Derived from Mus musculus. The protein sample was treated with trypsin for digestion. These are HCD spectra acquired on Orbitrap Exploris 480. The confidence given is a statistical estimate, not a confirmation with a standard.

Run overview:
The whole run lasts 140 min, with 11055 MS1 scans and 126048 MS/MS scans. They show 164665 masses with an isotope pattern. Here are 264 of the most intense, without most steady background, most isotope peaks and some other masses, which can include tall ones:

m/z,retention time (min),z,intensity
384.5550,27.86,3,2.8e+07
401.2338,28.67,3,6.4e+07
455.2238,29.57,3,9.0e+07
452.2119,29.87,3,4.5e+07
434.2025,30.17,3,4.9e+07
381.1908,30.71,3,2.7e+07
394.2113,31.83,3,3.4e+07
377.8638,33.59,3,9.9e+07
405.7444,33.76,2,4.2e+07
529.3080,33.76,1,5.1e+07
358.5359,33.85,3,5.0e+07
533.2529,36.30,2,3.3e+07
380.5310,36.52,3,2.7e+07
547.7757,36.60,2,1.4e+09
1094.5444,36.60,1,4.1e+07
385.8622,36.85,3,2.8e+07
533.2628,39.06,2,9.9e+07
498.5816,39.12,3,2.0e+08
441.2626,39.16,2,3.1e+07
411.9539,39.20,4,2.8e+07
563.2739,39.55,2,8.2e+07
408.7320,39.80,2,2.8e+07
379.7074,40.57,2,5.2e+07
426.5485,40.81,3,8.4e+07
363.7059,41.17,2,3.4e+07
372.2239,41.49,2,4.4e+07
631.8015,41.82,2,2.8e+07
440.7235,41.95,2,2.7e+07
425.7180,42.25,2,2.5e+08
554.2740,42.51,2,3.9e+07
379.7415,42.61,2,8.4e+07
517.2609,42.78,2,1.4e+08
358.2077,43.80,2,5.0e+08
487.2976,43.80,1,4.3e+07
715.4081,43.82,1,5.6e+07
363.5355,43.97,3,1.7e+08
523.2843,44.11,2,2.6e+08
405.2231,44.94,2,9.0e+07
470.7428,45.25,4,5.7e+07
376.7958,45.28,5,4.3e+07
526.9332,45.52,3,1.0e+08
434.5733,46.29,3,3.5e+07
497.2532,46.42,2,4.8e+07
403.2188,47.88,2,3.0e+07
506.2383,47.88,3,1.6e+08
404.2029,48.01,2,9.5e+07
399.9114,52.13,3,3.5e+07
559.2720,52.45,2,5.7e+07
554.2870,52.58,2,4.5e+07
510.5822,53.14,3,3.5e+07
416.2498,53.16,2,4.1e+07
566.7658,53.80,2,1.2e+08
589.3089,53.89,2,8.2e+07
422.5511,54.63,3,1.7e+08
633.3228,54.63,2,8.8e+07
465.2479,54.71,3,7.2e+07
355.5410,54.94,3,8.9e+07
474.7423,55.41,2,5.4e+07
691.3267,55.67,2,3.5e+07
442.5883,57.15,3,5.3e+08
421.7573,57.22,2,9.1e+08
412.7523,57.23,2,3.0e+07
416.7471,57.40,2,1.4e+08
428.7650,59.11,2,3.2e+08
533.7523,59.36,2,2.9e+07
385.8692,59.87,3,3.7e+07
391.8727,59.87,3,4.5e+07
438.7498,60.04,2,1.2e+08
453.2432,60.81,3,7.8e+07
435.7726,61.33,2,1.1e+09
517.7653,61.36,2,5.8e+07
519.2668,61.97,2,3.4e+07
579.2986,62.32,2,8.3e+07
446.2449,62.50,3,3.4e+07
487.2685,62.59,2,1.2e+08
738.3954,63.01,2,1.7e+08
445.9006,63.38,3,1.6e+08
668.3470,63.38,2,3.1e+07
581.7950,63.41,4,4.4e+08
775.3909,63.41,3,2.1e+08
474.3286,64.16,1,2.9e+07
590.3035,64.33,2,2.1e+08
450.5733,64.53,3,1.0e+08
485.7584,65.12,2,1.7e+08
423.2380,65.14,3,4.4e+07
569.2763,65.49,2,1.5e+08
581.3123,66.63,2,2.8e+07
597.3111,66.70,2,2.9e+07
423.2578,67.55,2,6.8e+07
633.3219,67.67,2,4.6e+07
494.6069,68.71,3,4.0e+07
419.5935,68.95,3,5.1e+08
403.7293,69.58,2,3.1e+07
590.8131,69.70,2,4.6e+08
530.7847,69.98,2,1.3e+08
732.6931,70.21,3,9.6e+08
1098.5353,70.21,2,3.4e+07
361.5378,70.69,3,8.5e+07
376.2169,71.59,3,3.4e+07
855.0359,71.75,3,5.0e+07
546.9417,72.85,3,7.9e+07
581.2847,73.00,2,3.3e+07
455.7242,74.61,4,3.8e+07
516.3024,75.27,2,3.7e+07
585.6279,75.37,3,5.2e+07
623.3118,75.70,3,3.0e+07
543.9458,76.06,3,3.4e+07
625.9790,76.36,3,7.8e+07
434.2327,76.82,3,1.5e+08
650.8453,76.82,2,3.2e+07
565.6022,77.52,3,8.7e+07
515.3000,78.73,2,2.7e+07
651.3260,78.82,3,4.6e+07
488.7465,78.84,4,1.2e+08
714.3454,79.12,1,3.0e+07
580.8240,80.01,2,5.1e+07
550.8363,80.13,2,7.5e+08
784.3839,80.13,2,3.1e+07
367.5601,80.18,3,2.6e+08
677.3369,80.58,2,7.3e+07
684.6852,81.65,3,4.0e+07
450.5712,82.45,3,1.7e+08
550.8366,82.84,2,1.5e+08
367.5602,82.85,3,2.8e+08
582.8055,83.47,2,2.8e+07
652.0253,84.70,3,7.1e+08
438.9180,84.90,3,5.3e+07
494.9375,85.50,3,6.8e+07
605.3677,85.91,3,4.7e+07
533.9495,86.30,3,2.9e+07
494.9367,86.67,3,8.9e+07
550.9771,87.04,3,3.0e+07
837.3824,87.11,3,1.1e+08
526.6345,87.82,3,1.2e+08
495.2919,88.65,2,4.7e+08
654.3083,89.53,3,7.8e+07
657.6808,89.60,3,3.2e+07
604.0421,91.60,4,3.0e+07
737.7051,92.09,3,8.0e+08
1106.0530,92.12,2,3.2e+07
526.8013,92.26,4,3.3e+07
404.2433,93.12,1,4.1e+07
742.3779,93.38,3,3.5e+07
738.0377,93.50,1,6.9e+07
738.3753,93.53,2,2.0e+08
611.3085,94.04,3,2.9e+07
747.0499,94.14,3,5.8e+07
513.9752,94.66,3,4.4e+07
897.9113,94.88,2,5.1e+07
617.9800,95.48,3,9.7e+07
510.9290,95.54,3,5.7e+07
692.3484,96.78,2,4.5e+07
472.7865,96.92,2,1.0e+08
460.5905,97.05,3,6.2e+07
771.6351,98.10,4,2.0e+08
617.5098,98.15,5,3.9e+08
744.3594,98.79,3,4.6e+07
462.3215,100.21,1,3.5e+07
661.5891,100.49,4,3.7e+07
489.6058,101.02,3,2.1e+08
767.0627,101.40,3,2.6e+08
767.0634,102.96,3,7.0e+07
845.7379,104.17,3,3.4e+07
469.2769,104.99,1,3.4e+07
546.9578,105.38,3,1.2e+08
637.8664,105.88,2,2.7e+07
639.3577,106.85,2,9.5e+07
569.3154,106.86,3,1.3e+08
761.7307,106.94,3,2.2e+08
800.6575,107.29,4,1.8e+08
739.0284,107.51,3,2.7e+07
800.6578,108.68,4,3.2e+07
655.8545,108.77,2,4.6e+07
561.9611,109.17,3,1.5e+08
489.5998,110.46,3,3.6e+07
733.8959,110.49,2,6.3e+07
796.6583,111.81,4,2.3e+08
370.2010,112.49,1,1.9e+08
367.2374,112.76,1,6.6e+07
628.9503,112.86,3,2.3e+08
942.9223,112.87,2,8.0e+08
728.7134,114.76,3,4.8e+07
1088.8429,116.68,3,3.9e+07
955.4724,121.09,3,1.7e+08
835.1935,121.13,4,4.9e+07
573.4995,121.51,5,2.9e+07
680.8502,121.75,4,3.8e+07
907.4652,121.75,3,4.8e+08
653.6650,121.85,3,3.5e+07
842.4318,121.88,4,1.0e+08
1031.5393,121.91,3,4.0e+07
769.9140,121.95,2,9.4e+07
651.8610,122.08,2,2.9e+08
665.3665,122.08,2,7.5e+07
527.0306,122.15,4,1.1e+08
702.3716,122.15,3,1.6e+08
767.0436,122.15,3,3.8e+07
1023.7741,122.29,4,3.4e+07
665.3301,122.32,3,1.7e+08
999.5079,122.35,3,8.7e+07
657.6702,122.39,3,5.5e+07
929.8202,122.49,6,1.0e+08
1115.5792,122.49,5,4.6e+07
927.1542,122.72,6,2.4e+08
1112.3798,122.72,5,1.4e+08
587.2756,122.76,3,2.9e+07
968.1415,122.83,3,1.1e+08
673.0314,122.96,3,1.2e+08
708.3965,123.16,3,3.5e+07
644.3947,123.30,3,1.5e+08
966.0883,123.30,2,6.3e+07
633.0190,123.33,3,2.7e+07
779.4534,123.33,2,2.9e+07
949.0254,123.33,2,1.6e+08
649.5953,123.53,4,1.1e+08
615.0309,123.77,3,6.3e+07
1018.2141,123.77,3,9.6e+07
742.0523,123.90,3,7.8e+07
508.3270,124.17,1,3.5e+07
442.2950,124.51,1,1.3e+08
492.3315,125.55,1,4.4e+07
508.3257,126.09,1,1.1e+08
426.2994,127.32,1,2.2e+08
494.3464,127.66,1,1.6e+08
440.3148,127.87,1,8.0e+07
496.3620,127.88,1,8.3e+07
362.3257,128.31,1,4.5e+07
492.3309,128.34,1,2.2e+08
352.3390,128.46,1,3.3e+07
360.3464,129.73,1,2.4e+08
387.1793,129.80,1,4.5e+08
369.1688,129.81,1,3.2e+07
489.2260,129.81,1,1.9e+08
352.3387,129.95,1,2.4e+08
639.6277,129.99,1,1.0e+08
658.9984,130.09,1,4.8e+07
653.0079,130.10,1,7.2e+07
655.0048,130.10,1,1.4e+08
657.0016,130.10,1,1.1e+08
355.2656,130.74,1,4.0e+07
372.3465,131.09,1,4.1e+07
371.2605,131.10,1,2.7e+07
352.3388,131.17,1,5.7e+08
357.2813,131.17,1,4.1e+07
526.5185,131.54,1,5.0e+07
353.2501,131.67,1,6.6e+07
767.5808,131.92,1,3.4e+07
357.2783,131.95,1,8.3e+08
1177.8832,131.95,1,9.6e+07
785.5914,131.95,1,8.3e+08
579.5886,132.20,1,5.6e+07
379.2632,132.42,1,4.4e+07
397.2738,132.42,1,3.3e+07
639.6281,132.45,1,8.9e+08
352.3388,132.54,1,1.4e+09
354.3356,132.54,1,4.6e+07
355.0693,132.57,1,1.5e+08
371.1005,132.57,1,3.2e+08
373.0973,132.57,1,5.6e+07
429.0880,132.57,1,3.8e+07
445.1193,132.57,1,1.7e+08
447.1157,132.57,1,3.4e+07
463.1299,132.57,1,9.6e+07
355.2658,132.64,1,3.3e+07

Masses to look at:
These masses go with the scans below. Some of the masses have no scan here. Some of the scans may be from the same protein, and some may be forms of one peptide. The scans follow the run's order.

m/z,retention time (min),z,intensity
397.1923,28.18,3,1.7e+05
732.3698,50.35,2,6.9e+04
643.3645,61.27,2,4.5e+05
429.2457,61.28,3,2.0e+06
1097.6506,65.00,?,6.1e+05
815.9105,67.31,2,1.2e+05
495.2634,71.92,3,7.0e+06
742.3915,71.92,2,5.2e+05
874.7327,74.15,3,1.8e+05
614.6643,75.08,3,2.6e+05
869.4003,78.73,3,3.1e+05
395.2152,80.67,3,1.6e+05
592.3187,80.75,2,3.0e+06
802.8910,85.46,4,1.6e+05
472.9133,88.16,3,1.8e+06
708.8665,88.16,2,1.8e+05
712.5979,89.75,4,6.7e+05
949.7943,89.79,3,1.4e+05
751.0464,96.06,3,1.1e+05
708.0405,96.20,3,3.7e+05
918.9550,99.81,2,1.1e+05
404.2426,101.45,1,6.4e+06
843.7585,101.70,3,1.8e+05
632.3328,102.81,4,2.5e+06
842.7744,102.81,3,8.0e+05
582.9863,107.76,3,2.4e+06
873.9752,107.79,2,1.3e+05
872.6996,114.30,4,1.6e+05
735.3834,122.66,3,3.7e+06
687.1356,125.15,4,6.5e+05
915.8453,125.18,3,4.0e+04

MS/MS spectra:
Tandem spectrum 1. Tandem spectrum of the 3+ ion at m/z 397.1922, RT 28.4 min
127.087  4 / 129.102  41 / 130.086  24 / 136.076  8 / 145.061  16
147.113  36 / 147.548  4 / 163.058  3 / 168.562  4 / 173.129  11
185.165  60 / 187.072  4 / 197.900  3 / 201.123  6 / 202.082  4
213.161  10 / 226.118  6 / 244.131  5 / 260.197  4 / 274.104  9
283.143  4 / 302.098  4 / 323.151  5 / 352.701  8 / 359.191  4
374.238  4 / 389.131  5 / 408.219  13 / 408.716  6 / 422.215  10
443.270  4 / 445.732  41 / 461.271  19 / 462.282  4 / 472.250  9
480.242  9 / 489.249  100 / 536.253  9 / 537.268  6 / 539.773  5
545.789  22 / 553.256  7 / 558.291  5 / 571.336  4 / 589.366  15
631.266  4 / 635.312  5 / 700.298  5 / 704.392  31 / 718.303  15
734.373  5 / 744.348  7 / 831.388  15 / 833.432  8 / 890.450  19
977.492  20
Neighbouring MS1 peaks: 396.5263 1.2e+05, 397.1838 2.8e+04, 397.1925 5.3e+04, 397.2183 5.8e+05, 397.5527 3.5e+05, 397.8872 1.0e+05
First choice: [Gln->pyro-Glu]-QTSMFPRDPK
How sure: more likely than not
Fragment assignments: y1-H2O at 129.102, y1-NH3 at 130.086, y1 at 147.113, y3 at 359.191, y7++ at 445.732, y8-H2O++ at 480.242, y8++ at 489.249, y9++ at 539.773, b7 at 831.388, y7 at 890.450, y8 at 977.492

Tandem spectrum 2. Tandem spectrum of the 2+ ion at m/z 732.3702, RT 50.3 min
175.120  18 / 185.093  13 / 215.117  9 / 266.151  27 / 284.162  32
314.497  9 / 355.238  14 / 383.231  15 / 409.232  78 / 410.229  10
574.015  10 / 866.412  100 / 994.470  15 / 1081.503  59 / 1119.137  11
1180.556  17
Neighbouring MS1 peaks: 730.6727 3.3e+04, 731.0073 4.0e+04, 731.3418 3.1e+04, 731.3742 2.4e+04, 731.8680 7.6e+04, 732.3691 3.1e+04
First choice: PSVVSQPASSDPHR
How sure: highly likely
Fragment assignments: y1 at 175.120, b2 at 185.093, b3-H2O at 266.151, b3 at 284.162, a4 at 355.238, b4 at 383.231, y3 at 409.232, y8 at 866.412, y9 at 994.470, y10 at 1081.503

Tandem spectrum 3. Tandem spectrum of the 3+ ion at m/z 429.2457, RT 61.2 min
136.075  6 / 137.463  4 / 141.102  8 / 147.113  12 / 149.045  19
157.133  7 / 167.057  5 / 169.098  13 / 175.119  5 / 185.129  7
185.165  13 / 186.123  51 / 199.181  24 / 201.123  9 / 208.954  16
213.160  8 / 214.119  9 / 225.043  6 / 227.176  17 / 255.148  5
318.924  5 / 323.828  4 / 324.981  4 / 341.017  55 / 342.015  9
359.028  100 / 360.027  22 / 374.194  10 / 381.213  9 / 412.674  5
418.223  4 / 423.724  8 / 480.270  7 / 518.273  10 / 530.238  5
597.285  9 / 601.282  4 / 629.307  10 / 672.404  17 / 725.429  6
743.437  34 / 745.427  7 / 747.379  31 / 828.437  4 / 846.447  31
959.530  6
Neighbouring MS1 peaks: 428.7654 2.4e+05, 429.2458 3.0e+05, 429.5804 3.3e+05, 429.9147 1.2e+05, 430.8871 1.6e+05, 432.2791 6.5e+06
First choice: NVLLVTQHYAK
How sure: almost certain
Fragment assignments: Imm-Y at 136.075, y1 at 147.113, a2 at 186.123, y2-NH3 at 201.123, b2 at 214.119, y6++ at 374.194, y3 at 381.213, y7++ at 423.724, y8++ at 480.270, y4 at 518.273, int. TQHY at 530.238, y5-NH3 at 629.307, y6 at 747.379, y7-H2O at 828.437, y7 at 846.447, y8 at 959.530

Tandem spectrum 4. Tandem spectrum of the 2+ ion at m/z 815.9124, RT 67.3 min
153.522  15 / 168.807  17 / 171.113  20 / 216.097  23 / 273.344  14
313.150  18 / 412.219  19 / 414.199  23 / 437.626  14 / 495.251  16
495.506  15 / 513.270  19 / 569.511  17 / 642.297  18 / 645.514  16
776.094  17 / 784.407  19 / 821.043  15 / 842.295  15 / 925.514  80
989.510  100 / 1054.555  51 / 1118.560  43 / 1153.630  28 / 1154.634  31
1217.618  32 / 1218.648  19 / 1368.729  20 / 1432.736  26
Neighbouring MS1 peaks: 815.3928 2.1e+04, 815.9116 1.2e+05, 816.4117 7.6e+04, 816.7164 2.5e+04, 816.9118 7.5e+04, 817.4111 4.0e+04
First choice: TPSQVEPLNTEIM[Oxidation]R
How sure: highly likely
Fragment assignments: a2 at 171.113, int. PSQ at 313.150, int. PSQV at 412.219, b4 at 414.199, y8++ at 495.251, b5 at 513.270, b6 at 642.297, y8-CH4SO at 925.514, y8 at 989.510, y9-CH4SO at 1054.555, y9 at 1118.560, y10-CH4SO at 1153.630, y10-CH4SO M+1 at 1154.634, y10 at 1217.618, y12 at 1432.736

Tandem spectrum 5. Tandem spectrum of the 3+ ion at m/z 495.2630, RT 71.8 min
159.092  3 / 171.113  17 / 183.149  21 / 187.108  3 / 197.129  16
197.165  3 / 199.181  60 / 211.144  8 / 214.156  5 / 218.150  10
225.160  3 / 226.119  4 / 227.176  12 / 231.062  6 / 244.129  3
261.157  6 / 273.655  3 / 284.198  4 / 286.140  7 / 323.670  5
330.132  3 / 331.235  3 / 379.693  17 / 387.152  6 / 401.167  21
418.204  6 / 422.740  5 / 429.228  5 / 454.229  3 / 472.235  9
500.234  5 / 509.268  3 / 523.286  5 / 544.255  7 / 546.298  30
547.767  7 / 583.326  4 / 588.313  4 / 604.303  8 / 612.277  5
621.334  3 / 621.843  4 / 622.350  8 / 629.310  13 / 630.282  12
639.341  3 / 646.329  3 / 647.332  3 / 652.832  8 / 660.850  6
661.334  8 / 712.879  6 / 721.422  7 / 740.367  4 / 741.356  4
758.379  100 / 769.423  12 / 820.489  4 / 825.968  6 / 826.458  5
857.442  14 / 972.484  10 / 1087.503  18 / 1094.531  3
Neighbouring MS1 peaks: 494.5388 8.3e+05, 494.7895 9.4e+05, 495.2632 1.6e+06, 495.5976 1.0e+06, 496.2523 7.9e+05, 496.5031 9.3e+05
First choice: LIGIDDVPDARGDK
How sure: almost certain
Fragment assignments: int. IG at 171.113, int. VP at 197.129, a2 at 199.181, b2 at 227.176, int. DD at 231.062, y2-H2O at 244.129, y5++ at 273.655, b3 at 284.198, int. GID at 286.140, int. DDV at 330.132, y7++ at 379.693, int. GIDD at 401.167, y8++ at 429.228, y10++ at 544.255, y5 at 546.298, b11++ at 583.326, int. PDARGD at 612.277, y12++ at 629.310, y6 at 661.334, y7-H2O at 740.367, y7-NH3 at 741.356, y7 at 758.379, y8 at 857.442, y9 at 972.484, y10 at 1087.503

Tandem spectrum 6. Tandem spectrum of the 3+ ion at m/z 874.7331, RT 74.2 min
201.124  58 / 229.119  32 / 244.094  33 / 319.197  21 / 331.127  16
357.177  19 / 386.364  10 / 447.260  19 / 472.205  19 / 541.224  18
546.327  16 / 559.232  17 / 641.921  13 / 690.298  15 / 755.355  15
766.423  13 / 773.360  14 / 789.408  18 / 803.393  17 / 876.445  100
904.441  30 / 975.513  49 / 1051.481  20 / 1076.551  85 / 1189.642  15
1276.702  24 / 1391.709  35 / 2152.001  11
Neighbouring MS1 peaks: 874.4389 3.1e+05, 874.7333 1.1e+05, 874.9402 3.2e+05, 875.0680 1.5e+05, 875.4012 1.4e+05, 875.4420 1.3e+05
First choice: VEEANKAEENGSEALM[Oxidation]TLDDQANK
How sure: about even
Fragment assignments: a2 at 201.124, b2 at 229.119, y7 at 803.393, y8 at 904.441, y9 at 1051.481
Probable co-eluting peptide: DIQDSLTVSNEVQTAK [z=2] - y3 at 319.197, b3 at 357.177, y4 at 447.260, b4 at 472.205, y5 at 546.327, y7 at 789.408, y8 at 876.445, y9 at 975.513, y11 at 1189.642, y13 at 1391.709

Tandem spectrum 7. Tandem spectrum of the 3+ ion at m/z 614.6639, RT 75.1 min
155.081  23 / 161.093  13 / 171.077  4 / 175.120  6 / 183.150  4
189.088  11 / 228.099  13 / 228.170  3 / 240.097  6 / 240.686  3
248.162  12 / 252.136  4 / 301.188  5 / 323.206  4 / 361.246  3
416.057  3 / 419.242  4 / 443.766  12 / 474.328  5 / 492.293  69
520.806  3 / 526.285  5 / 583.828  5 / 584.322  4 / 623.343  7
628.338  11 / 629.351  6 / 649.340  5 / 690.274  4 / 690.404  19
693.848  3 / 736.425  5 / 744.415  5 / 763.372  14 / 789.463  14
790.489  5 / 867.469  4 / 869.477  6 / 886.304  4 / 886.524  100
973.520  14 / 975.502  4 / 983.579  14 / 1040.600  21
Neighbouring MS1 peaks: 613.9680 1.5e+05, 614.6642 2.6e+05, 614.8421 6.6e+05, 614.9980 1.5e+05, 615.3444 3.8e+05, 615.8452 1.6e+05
First choice: VKTPSQVEPLNTEIMR
How sure: highly likely
Fragment assignments: y1 at 175.120, b2 at 228.170, y3 at 419.242, b6-H2O at 623.343, y5 at 649.340, y6 at 763.372, b8 at 869.477, y8 at 973.520

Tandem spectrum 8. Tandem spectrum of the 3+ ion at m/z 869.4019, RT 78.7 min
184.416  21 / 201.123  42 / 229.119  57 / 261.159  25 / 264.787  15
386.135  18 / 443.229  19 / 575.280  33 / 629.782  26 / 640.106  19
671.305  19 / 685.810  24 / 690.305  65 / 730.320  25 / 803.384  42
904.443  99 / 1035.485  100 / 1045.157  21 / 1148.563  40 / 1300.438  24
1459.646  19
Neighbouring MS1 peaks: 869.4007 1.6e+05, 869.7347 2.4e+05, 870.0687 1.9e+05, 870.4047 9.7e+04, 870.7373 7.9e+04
First choice: VEEANKAEENGSEALMTLDDQANK
How sure: highly likely
Fragment assignments: a2 at 201.123, b2 at 229.119, y2 at 261.159, y4-NH3 at 443.229, y5 at 575.280, b12++ at 629.782, y6 at 690.305, y7 at 803.384, y8 at 904.443, y9 at 1035.485, y10 at 1148.563

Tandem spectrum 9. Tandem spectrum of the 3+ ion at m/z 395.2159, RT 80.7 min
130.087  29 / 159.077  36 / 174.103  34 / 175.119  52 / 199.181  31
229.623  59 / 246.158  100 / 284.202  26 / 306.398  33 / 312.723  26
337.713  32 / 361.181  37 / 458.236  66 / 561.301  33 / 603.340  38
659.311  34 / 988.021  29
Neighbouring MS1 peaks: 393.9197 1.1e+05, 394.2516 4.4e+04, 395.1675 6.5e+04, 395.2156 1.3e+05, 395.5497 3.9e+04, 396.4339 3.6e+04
Compared with scan 5, this peptide measures about 300.14 Da lighter. The peaks in common include scan 5's b3. Shifted by that mass, divided by the ion's charge: scan 5's y5 to 246.158 (y2 here), y7 to 458.236 (y4 here), y7++ to 229.623 (y4++ here).
First choice: LIGIDDVPDAR
How sure: almost certain
Fragment assignments: y1 at 175.119, a2 at 199.181, y4++ at 229.623, y2 at 246.158, b3 at 284.202, y3 at 361.181, y4 at 458.236

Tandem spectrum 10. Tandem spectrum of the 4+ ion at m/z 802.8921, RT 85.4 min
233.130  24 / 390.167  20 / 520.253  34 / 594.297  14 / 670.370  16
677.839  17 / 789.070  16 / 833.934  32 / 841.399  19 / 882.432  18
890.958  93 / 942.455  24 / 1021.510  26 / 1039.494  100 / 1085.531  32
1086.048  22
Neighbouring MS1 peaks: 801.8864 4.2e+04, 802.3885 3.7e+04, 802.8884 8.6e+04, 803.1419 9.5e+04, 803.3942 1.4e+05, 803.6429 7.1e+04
First choice: KPAPPQGSRPESTVSFNPYEPTGGPWGPDR
How sure: about even
Fragment assignments: int. PYE at 390.167, y10++ at 520.253, b17+++ at 594.297, b16++ at 833.934, y8 at 841.399, b17-NH3++ at 882.432, b17++ at 890.958, y9 at 942.455, y10 at 1039.494, b20++ at 1085.531

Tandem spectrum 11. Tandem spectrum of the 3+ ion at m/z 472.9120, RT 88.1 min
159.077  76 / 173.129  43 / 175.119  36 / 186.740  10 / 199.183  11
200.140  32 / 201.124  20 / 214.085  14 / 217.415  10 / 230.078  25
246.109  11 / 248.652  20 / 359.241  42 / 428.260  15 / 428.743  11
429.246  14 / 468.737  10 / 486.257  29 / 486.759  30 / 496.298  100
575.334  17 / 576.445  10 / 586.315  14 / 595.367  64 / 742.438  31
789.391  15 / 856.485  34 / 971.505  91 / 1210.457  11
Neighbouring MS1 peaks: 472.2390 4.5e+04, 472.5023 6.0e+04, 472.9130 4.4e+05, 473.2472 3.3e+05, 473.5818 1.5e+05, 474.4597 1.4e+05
First choice: TGSSIDNFVHALR
How sure: almost certain
Fragment assignments: b2 at 159.077, int. SI-CO at 173.129, y1 at 175.119, int. SI at 201.124, int. DN at 230.078, b3 at 246.109, y4++ at 248.652, y3 at 359.241, y7++ at 428.743, y8++ at 486.257, y8++ M+1 at 486.759, y4 at 496.298, y10++ at 586.315, y5 at 595.367, y6 at 742.438, y7 at 856.485, y8 at 971.505

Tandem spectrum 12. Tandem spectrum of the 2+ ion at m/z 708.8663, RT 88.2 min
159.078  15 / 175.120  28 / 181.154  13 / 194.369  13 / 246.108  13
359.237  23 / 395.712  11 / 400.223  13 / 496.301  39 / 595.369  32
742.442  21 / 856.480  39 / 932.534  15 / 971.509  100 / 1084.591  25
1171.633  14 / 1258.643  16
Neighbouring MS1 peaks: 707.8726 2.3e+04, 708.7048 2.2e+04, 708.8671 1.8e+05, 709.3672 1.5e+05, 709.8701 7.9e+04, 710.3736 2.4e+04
The same neutral mass as scan 11, at another charge and at about the same time. The peaks in common include scan 11's b3, y1, y3, y4, y5, y6, y7 and y8.
First choice: TGSSIDNFVHALR
How sure: almost certain
Fragment assignments: b2 at 159.078, y1 at 175.120, b3 at 246.108, y3 at 359.237, y4 at 496.301, y5 at 595.369, y6 at 742.442, y7 at 856.480, y8 at 971.509, y9 at 1084.591, y10 at 1171.633, y11 at 1258.643

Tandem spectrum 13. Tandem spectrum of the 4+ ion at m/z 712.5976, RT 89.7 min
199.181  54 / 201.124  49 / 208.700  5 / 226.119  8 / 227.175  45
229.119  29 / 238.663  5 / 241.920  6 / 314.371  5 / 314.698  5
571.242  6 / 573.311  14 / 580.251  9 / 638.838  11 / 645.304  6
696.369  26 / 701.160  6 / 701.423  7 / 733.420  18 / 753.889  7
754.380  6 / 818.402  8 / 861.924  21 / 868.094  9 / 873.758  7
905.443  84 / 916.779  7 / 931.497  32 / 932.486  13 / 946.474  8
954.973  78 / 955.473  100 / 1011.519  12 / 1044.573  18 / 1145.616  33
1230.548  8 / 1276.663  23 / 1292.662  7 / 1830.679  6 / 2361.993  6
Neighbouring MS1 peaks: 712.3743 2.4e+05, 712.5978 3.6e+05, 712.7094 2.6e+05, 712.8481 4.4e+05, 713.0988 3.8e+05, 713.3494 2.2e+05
Compared with scan 8, the neutral mass is about 241.18 Da heavier. The peaks in common include that scan's b2. Shifted by that mass: scan 8's y6 to 931.497 (y8 here), y7 to 1044.573 (y9 here), y8 to 1145.616 (y10 here), y9 to 1276.663 (y11 here).
First choice: VEEANKAEENGSEALMTLDDQANKLK
How sure: highly likely
Fragment assignments: a2 at 201.124, b2 at 229.119, y10++ at 573.311, y11++ at 638.838, y6 at 701.423, y24+++ at 873.758, y25+++ at 916.779, y8 at 931.497, y9 at 1044.573, y10 at 1145.616, b23++ at 1230.548, y11 at 1276.663

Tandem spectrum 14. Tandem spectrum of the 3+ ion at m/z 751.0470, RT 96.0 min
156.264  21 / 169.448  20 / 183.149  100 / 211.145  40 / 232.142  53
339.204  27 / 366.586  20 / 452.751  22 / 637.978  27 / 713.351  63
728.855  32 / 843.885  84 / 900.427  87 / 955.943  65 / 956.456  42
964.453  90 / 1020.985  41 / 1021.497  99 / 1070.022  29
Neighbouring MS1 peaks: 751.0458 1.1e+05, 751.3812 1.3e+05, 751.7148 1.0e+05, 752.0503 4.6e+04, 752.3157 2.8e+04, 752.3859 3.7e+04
First choice: LPLQLDDAIRPEVEGEEDGR
How sure: highly likely
Fragment assignments: a2 at 183.149, b2 at 211.145, y2 at 232.142, int. PLQ at 339.204, y19+++ at 713.351, y13++ at 728.855, y15++ at 843.885, y16++ at 900.427, y17-NH3++ at 955.943, y17++ at 964.453, y18++ at 1020.985

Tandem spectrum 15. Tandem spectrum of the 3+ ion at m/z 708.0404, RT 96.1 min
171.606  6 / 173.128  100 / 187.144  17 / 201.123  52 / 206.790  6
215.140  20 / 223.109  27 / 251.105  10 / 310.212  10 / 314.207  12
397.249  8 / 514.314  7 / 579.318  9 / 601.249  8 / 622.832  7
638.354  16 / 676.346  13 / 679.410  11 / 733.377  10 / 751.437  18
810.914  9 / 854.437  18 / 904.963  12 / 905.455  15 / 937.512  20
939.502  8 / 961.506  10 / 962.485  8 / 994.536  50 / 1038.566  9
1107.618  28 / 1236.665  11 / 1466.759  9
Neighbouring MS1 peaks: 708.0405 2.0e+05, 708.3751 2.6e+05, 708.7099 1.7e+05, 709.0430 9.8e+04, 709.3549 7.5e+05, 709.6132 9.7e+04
First choice: SLLTLEDNELGSGNFGTVKK
How sure: highly likely
Fragment assignments: a2 at 173.128, int. LT-CO at 187.144, b2 at 201.123, int. LT at 215.140, b3 at 314.207, b4-H2O at 397.249, y6 at 679.410, y14++ at 733.377, y16++ at 854.437, y17++ at 904.963, y9 at 937.512, y18++ at 961.506, y10 at 994.536, y11 at 1107.618, y12 at 1236.665

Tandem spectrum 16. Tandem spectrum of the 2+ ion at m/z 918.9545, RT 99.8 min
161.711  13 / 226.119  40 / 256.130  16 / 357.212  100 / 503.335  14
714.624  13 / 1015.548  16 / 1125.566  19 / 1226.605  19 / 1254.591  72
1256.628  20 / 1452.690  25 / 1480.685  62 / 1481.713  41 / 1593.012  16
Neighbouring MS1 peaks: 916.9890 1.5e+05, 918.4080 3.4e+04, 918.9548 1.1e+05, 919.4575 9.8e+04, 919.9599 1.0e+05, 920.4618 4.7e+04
First choice: SFLREDTLYEPEPQI
How sure: about even
Fragment assignments: int. PQ at 226.119, y3 at 357.212, b9 at 1125.566, a10 at 1226.605, b10 at 1254.591, b12 at 1480.685

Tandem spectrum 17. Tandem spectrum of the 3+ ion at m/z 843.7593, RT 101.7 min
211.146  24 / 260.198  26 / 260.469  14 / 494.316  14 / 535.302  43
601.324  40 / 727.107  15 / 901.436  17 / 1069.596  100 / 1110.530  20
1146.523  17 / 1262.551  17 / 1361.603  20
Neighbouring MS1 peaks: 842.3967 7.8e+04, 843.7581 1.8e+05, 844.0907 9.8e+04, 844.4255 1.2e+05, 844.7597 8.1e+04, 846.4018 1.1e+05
First choice: VPLLFSDEEDSEVPSGVKPEDLK
How sure: about even
Fragment assignments: int. PL at 211.146, y2 at 260.198, y10++ at 535.302, y5 at 601.324, y10 at 1069.596, y20++ at 1110.530

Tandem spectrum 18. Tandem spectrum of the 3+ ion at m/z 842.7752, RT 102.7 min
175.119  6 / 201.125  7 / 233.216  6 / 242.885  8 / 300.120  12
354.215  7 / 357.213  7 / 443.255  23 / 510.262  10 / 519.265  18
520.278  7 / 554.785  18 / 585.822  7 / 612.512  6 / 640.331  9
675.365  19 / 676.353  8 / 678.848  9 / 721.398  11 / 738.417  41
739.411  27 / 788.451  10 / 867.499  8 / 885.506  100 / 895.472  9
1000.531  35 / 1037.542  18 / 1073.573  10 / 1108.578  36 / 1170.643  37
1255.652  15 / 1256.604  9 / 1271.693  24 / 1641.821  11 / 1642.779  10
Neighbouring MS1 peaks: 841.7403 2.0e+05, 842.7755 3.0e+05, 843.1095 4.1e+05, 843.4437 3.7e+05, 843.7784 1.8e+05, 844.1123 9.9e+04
First choice: NGPLKDIPSDAFTGLDPLGDKEVK
How sure: highly likely
Fragment assignments: int. PSD at 300.120, y3-H2O at 357.213, y8++ at 443.255, b10-H2O++ at 510.262, b10++ at 519.265, b11++ at 554.785, y11++ at 585.822, int. PLGDKE at 640.331, y6 at 675.365, b13++ at 678.848, b7-NH3 at 721.398, b7 at 738.417, y7 at 788.451, y8-H2O at 867.499, y8 at 885.506, y9 at 1000.531, b10 at 1037.542, b11 at 1108.578, y11 at 1170.643, b12 at 1255.652, y12 at 1271.693, b16 at 1641.821

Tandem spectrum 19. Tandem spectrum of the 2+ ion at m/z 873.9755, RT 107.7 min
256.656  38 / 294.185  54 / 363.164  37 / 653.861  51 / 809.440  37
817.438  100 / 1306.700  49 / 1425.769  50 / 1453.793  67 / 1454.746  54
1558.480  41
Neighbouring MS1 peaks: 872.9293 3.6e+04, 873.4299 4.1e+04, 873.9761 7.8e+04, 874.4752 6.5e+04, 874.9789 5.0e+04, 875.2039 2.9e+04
First choice: LPVEDVRPLSEAFFK
How sure: highly likely
Fragment assignments: y2 at 294.185, b12++ at 653.861, b7 at 809.440, y14++ at 817.438, b12 at 1306.700, b13 at 1453.793

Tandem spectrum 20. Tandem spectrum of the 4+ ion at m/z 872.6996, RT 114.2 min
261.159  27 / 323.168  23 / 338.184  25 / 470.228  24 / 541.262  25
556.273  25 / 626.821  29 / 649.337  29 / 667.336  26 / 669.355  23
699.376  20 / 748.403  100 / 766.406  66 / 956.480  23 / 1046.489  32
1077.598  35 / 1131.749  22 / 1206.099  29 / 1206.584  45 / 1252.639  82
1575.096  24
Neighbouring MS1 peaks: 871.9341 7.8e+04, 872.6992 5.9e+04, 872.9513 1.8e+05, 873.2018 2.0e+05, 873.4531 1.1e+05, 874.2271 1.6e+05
First choice: SHILESVPTLPGSVEAGVSFDLPAQADTLHSANK
How sure: highly likely
Fragment assignments: y2 at 261.159, b3 at 338.184, y9-NH3++ at 470.228, int. PGSVEA at 541.262, y5 at 556.273, y12++ at 626.821, b6-H2O at 649.337, b6 at 667.336, y6 at 669.355, b7-H2O at 748.403, b7 at 766.406, y9 at 956.480, b10 at 1077.598, y24++ at 1206.099, y12 at 1252.639

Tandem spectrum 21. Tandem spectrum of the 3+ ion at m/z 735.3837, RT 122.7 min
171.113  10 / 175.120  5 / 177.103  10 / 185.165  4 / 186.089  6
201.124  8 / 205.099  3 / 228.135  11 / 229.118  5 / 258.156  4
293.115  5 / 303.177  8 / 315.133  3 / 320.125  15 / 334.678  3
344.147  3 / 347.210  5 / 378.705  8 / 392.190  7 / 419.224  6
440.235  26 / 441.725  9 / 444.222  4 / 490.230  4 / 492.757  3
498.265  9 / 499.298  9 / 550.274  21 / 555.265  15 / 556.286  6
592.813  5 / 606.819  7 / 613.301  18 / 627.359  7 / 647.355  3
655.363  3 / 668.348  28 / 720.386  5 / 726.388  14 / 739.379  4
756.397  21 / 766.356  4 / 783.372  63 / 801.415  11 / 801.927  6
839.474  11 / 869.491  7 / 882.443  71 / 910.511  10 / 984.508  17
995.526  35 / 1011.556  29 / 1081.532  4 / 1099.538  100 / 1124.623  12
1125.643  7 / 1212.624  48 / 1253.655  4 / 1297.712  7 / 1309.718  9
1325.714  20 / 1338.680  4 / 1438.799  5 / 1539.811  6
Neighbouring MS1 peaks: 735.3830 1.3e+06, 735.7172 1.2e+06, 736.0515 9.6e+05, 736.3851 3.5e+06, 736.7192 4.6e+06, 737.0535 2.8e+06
First choice: GLGFDIYEGQITALLGHSGAGK
How sure: almost certain
Fragment assignments: b2 at 171.113, b3 at 228.135, y5 at 419.224, b5 at 490.230, y6 at 556.286, y7 at 613.301, y14++ at 655.363, y8 at 726.388, y16++ at 801.415, y9 at 839.474, y10 at 910.511, y11 at 1011.556, y14 at 1309.718

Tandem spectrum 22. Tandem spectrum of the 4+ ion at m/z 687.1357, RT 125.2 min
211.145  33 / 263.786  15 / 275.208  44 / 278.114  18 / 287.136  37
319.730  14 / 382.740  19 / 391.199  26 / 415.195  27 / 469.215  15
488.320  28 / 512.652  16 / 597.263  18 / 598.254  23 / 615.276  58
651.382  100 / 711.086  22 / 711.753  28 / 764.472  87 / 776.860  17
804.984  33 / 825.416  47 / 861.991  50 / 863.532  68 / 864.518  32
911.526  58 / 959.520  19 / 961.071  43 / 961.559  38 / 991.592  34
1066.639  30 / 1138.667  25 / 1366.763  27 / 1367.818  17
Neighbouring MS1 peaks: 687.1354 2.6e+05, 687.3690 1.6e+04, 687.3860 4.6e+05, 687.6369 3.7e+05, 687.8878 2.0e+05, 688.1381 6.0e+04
First choice: TGQQAEPLVVDLKDLFQVIYNVKK
How sure: almost certain
Fragment assignments: int. PL at 211.145, y2 at 275.208, int. YN at 278.114, b3 at 287.136, y6++ at 382.740, int. IYN at 391.199, b4 at 415.195, y4 at 488.320, b6-H2O at 597.263, b6-NH3 at 598.254, b6 at 615.276, y5 at 651.382, y18+++ at 711.086, y6 at 764.472, b8 at 825.416, y14++ at 861.991, y7 at 863.532, y15++ at 911.526, y16++ at 961.071, y8 at 991.592, y9 at 1138.667, y11 at 1366.763

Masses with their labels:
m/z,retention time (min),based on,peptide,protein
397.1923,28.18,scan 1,[Gln->pyro-Glu]-QTSMFPRDPK (uncertain),"Dars1, if the peptide is right"
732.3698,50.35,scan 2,PSVVSQPASSDPHR,Dab2
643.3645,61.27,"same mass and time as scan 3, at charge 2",NVLLVTQHYAK,Syk
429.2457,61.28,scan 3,NVLLVTQHYAK,Syk
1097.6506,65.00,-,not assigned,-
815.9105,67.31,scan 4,TPSQVEPLNTEIM[Oxidation]R,Abca9 (or a close relative)
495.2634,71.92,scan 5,LIGIDDVPDARGDK,Dab2
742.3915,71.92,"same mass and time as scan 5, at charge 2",LIGIDDVPDARGDK,Dab2
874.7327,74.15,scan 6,VEEANKAEENGSEALM[Oxidation]TLDDQANK (uncertain),"Dab2, if the peptide is right"
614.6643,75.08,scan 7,VKTPSQVEPLNTEIMR,Abca9 (or a close relative)
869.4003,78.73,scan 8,VEEANKAEENGSEALMTLDDQANK,Dab2
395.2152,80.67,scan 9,LIGIDDVPDAR,Dab2
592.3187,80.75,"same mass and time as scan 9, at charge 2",LIGIDDVPDAR,Dab2
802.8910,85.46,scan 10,KPAPPQGSRPESTVSFNPYEPTGGPWGPDR (uncertain),"Syk, if the peptide is right"
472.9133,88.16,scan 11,TGSSIDNFVHALR,Abca9
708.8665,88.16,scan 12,TGSSIDNFVHALR,Abca9
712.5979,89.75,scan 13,VEEANKAEENGSEALMTLDDQANKLK,Dab2
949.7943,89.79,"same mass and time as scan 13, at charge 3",VEEANKAEENGSEALMTLDDQANKLK,Dab2
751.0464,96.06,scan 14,LPLQLDDAIRPEVEGEEDGR,Dars1
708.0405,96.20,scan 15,SLLTLEDNELGSGNFGTVKK,Syk
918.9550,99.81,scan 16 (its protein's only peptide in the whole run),SFLREDTLYEPEPQI (uncertain),"Inpp5k, if the peptide is right (rests on one peptide)"
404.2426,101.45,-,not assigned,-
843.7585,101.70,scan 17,VPLLFSDEEDSEVPSGVKPEDLK (uncertain),"Washc2, if the peptide is right"
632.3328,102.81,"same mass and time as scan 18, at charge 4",NGPLKDIPSDAFTGLDPLGDKEVK,Dab2
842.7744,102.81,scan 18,NGPLKDIPSDAFTGLDPLGDKEVK,Dab2
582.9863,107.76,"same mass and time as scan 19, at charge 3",LPVEDVRPLSEAFFK,Abca9
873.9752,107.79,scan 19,LPVEDVRPLSEAFFK,Abca9
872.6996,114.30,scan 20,SHILESVPTLPGSVEAGVSFDLPAQADTLHSANK,Washc2
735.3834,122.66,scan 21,GLGFDIYEGQITALLGHSGAGK,Abca9
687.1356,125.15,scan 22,TGQQAEPLVVDLKDLFQVIYNVKK,Dab2
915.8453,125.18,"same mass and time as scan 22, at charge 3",TGQQAEPLVVDLKDLFQVIYNVKK,Dab2

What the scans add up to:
- Scans 2, 5, 8, 9, 13, 18 and 22: 7 peptides of Disabled homolog 2 (Dab2, P98078). These scans cover residues 54-67, 151-174, 182-207, 624-647 and 745-758 of its 766 residues. Scan 6 may belong here too.
- Scans 3 and 15: 2 peptides of Tyrosine-protein kinase SYK (Syk, P48025). These scans cover residues 362-381 and 493-503 of its 629 residues. Scan 10 may belong here too.
- Scans 4, 7, 11, 12, 19 and 21: 5 peptides of ATP-binding cassette sub-family A member 9 (Abca9, Q8K449). These scans cover residues 502-523, 921-933, 1521-1536 and 1555-1569 of its 1623 residues. 2 of the peptides could also come from a close relative.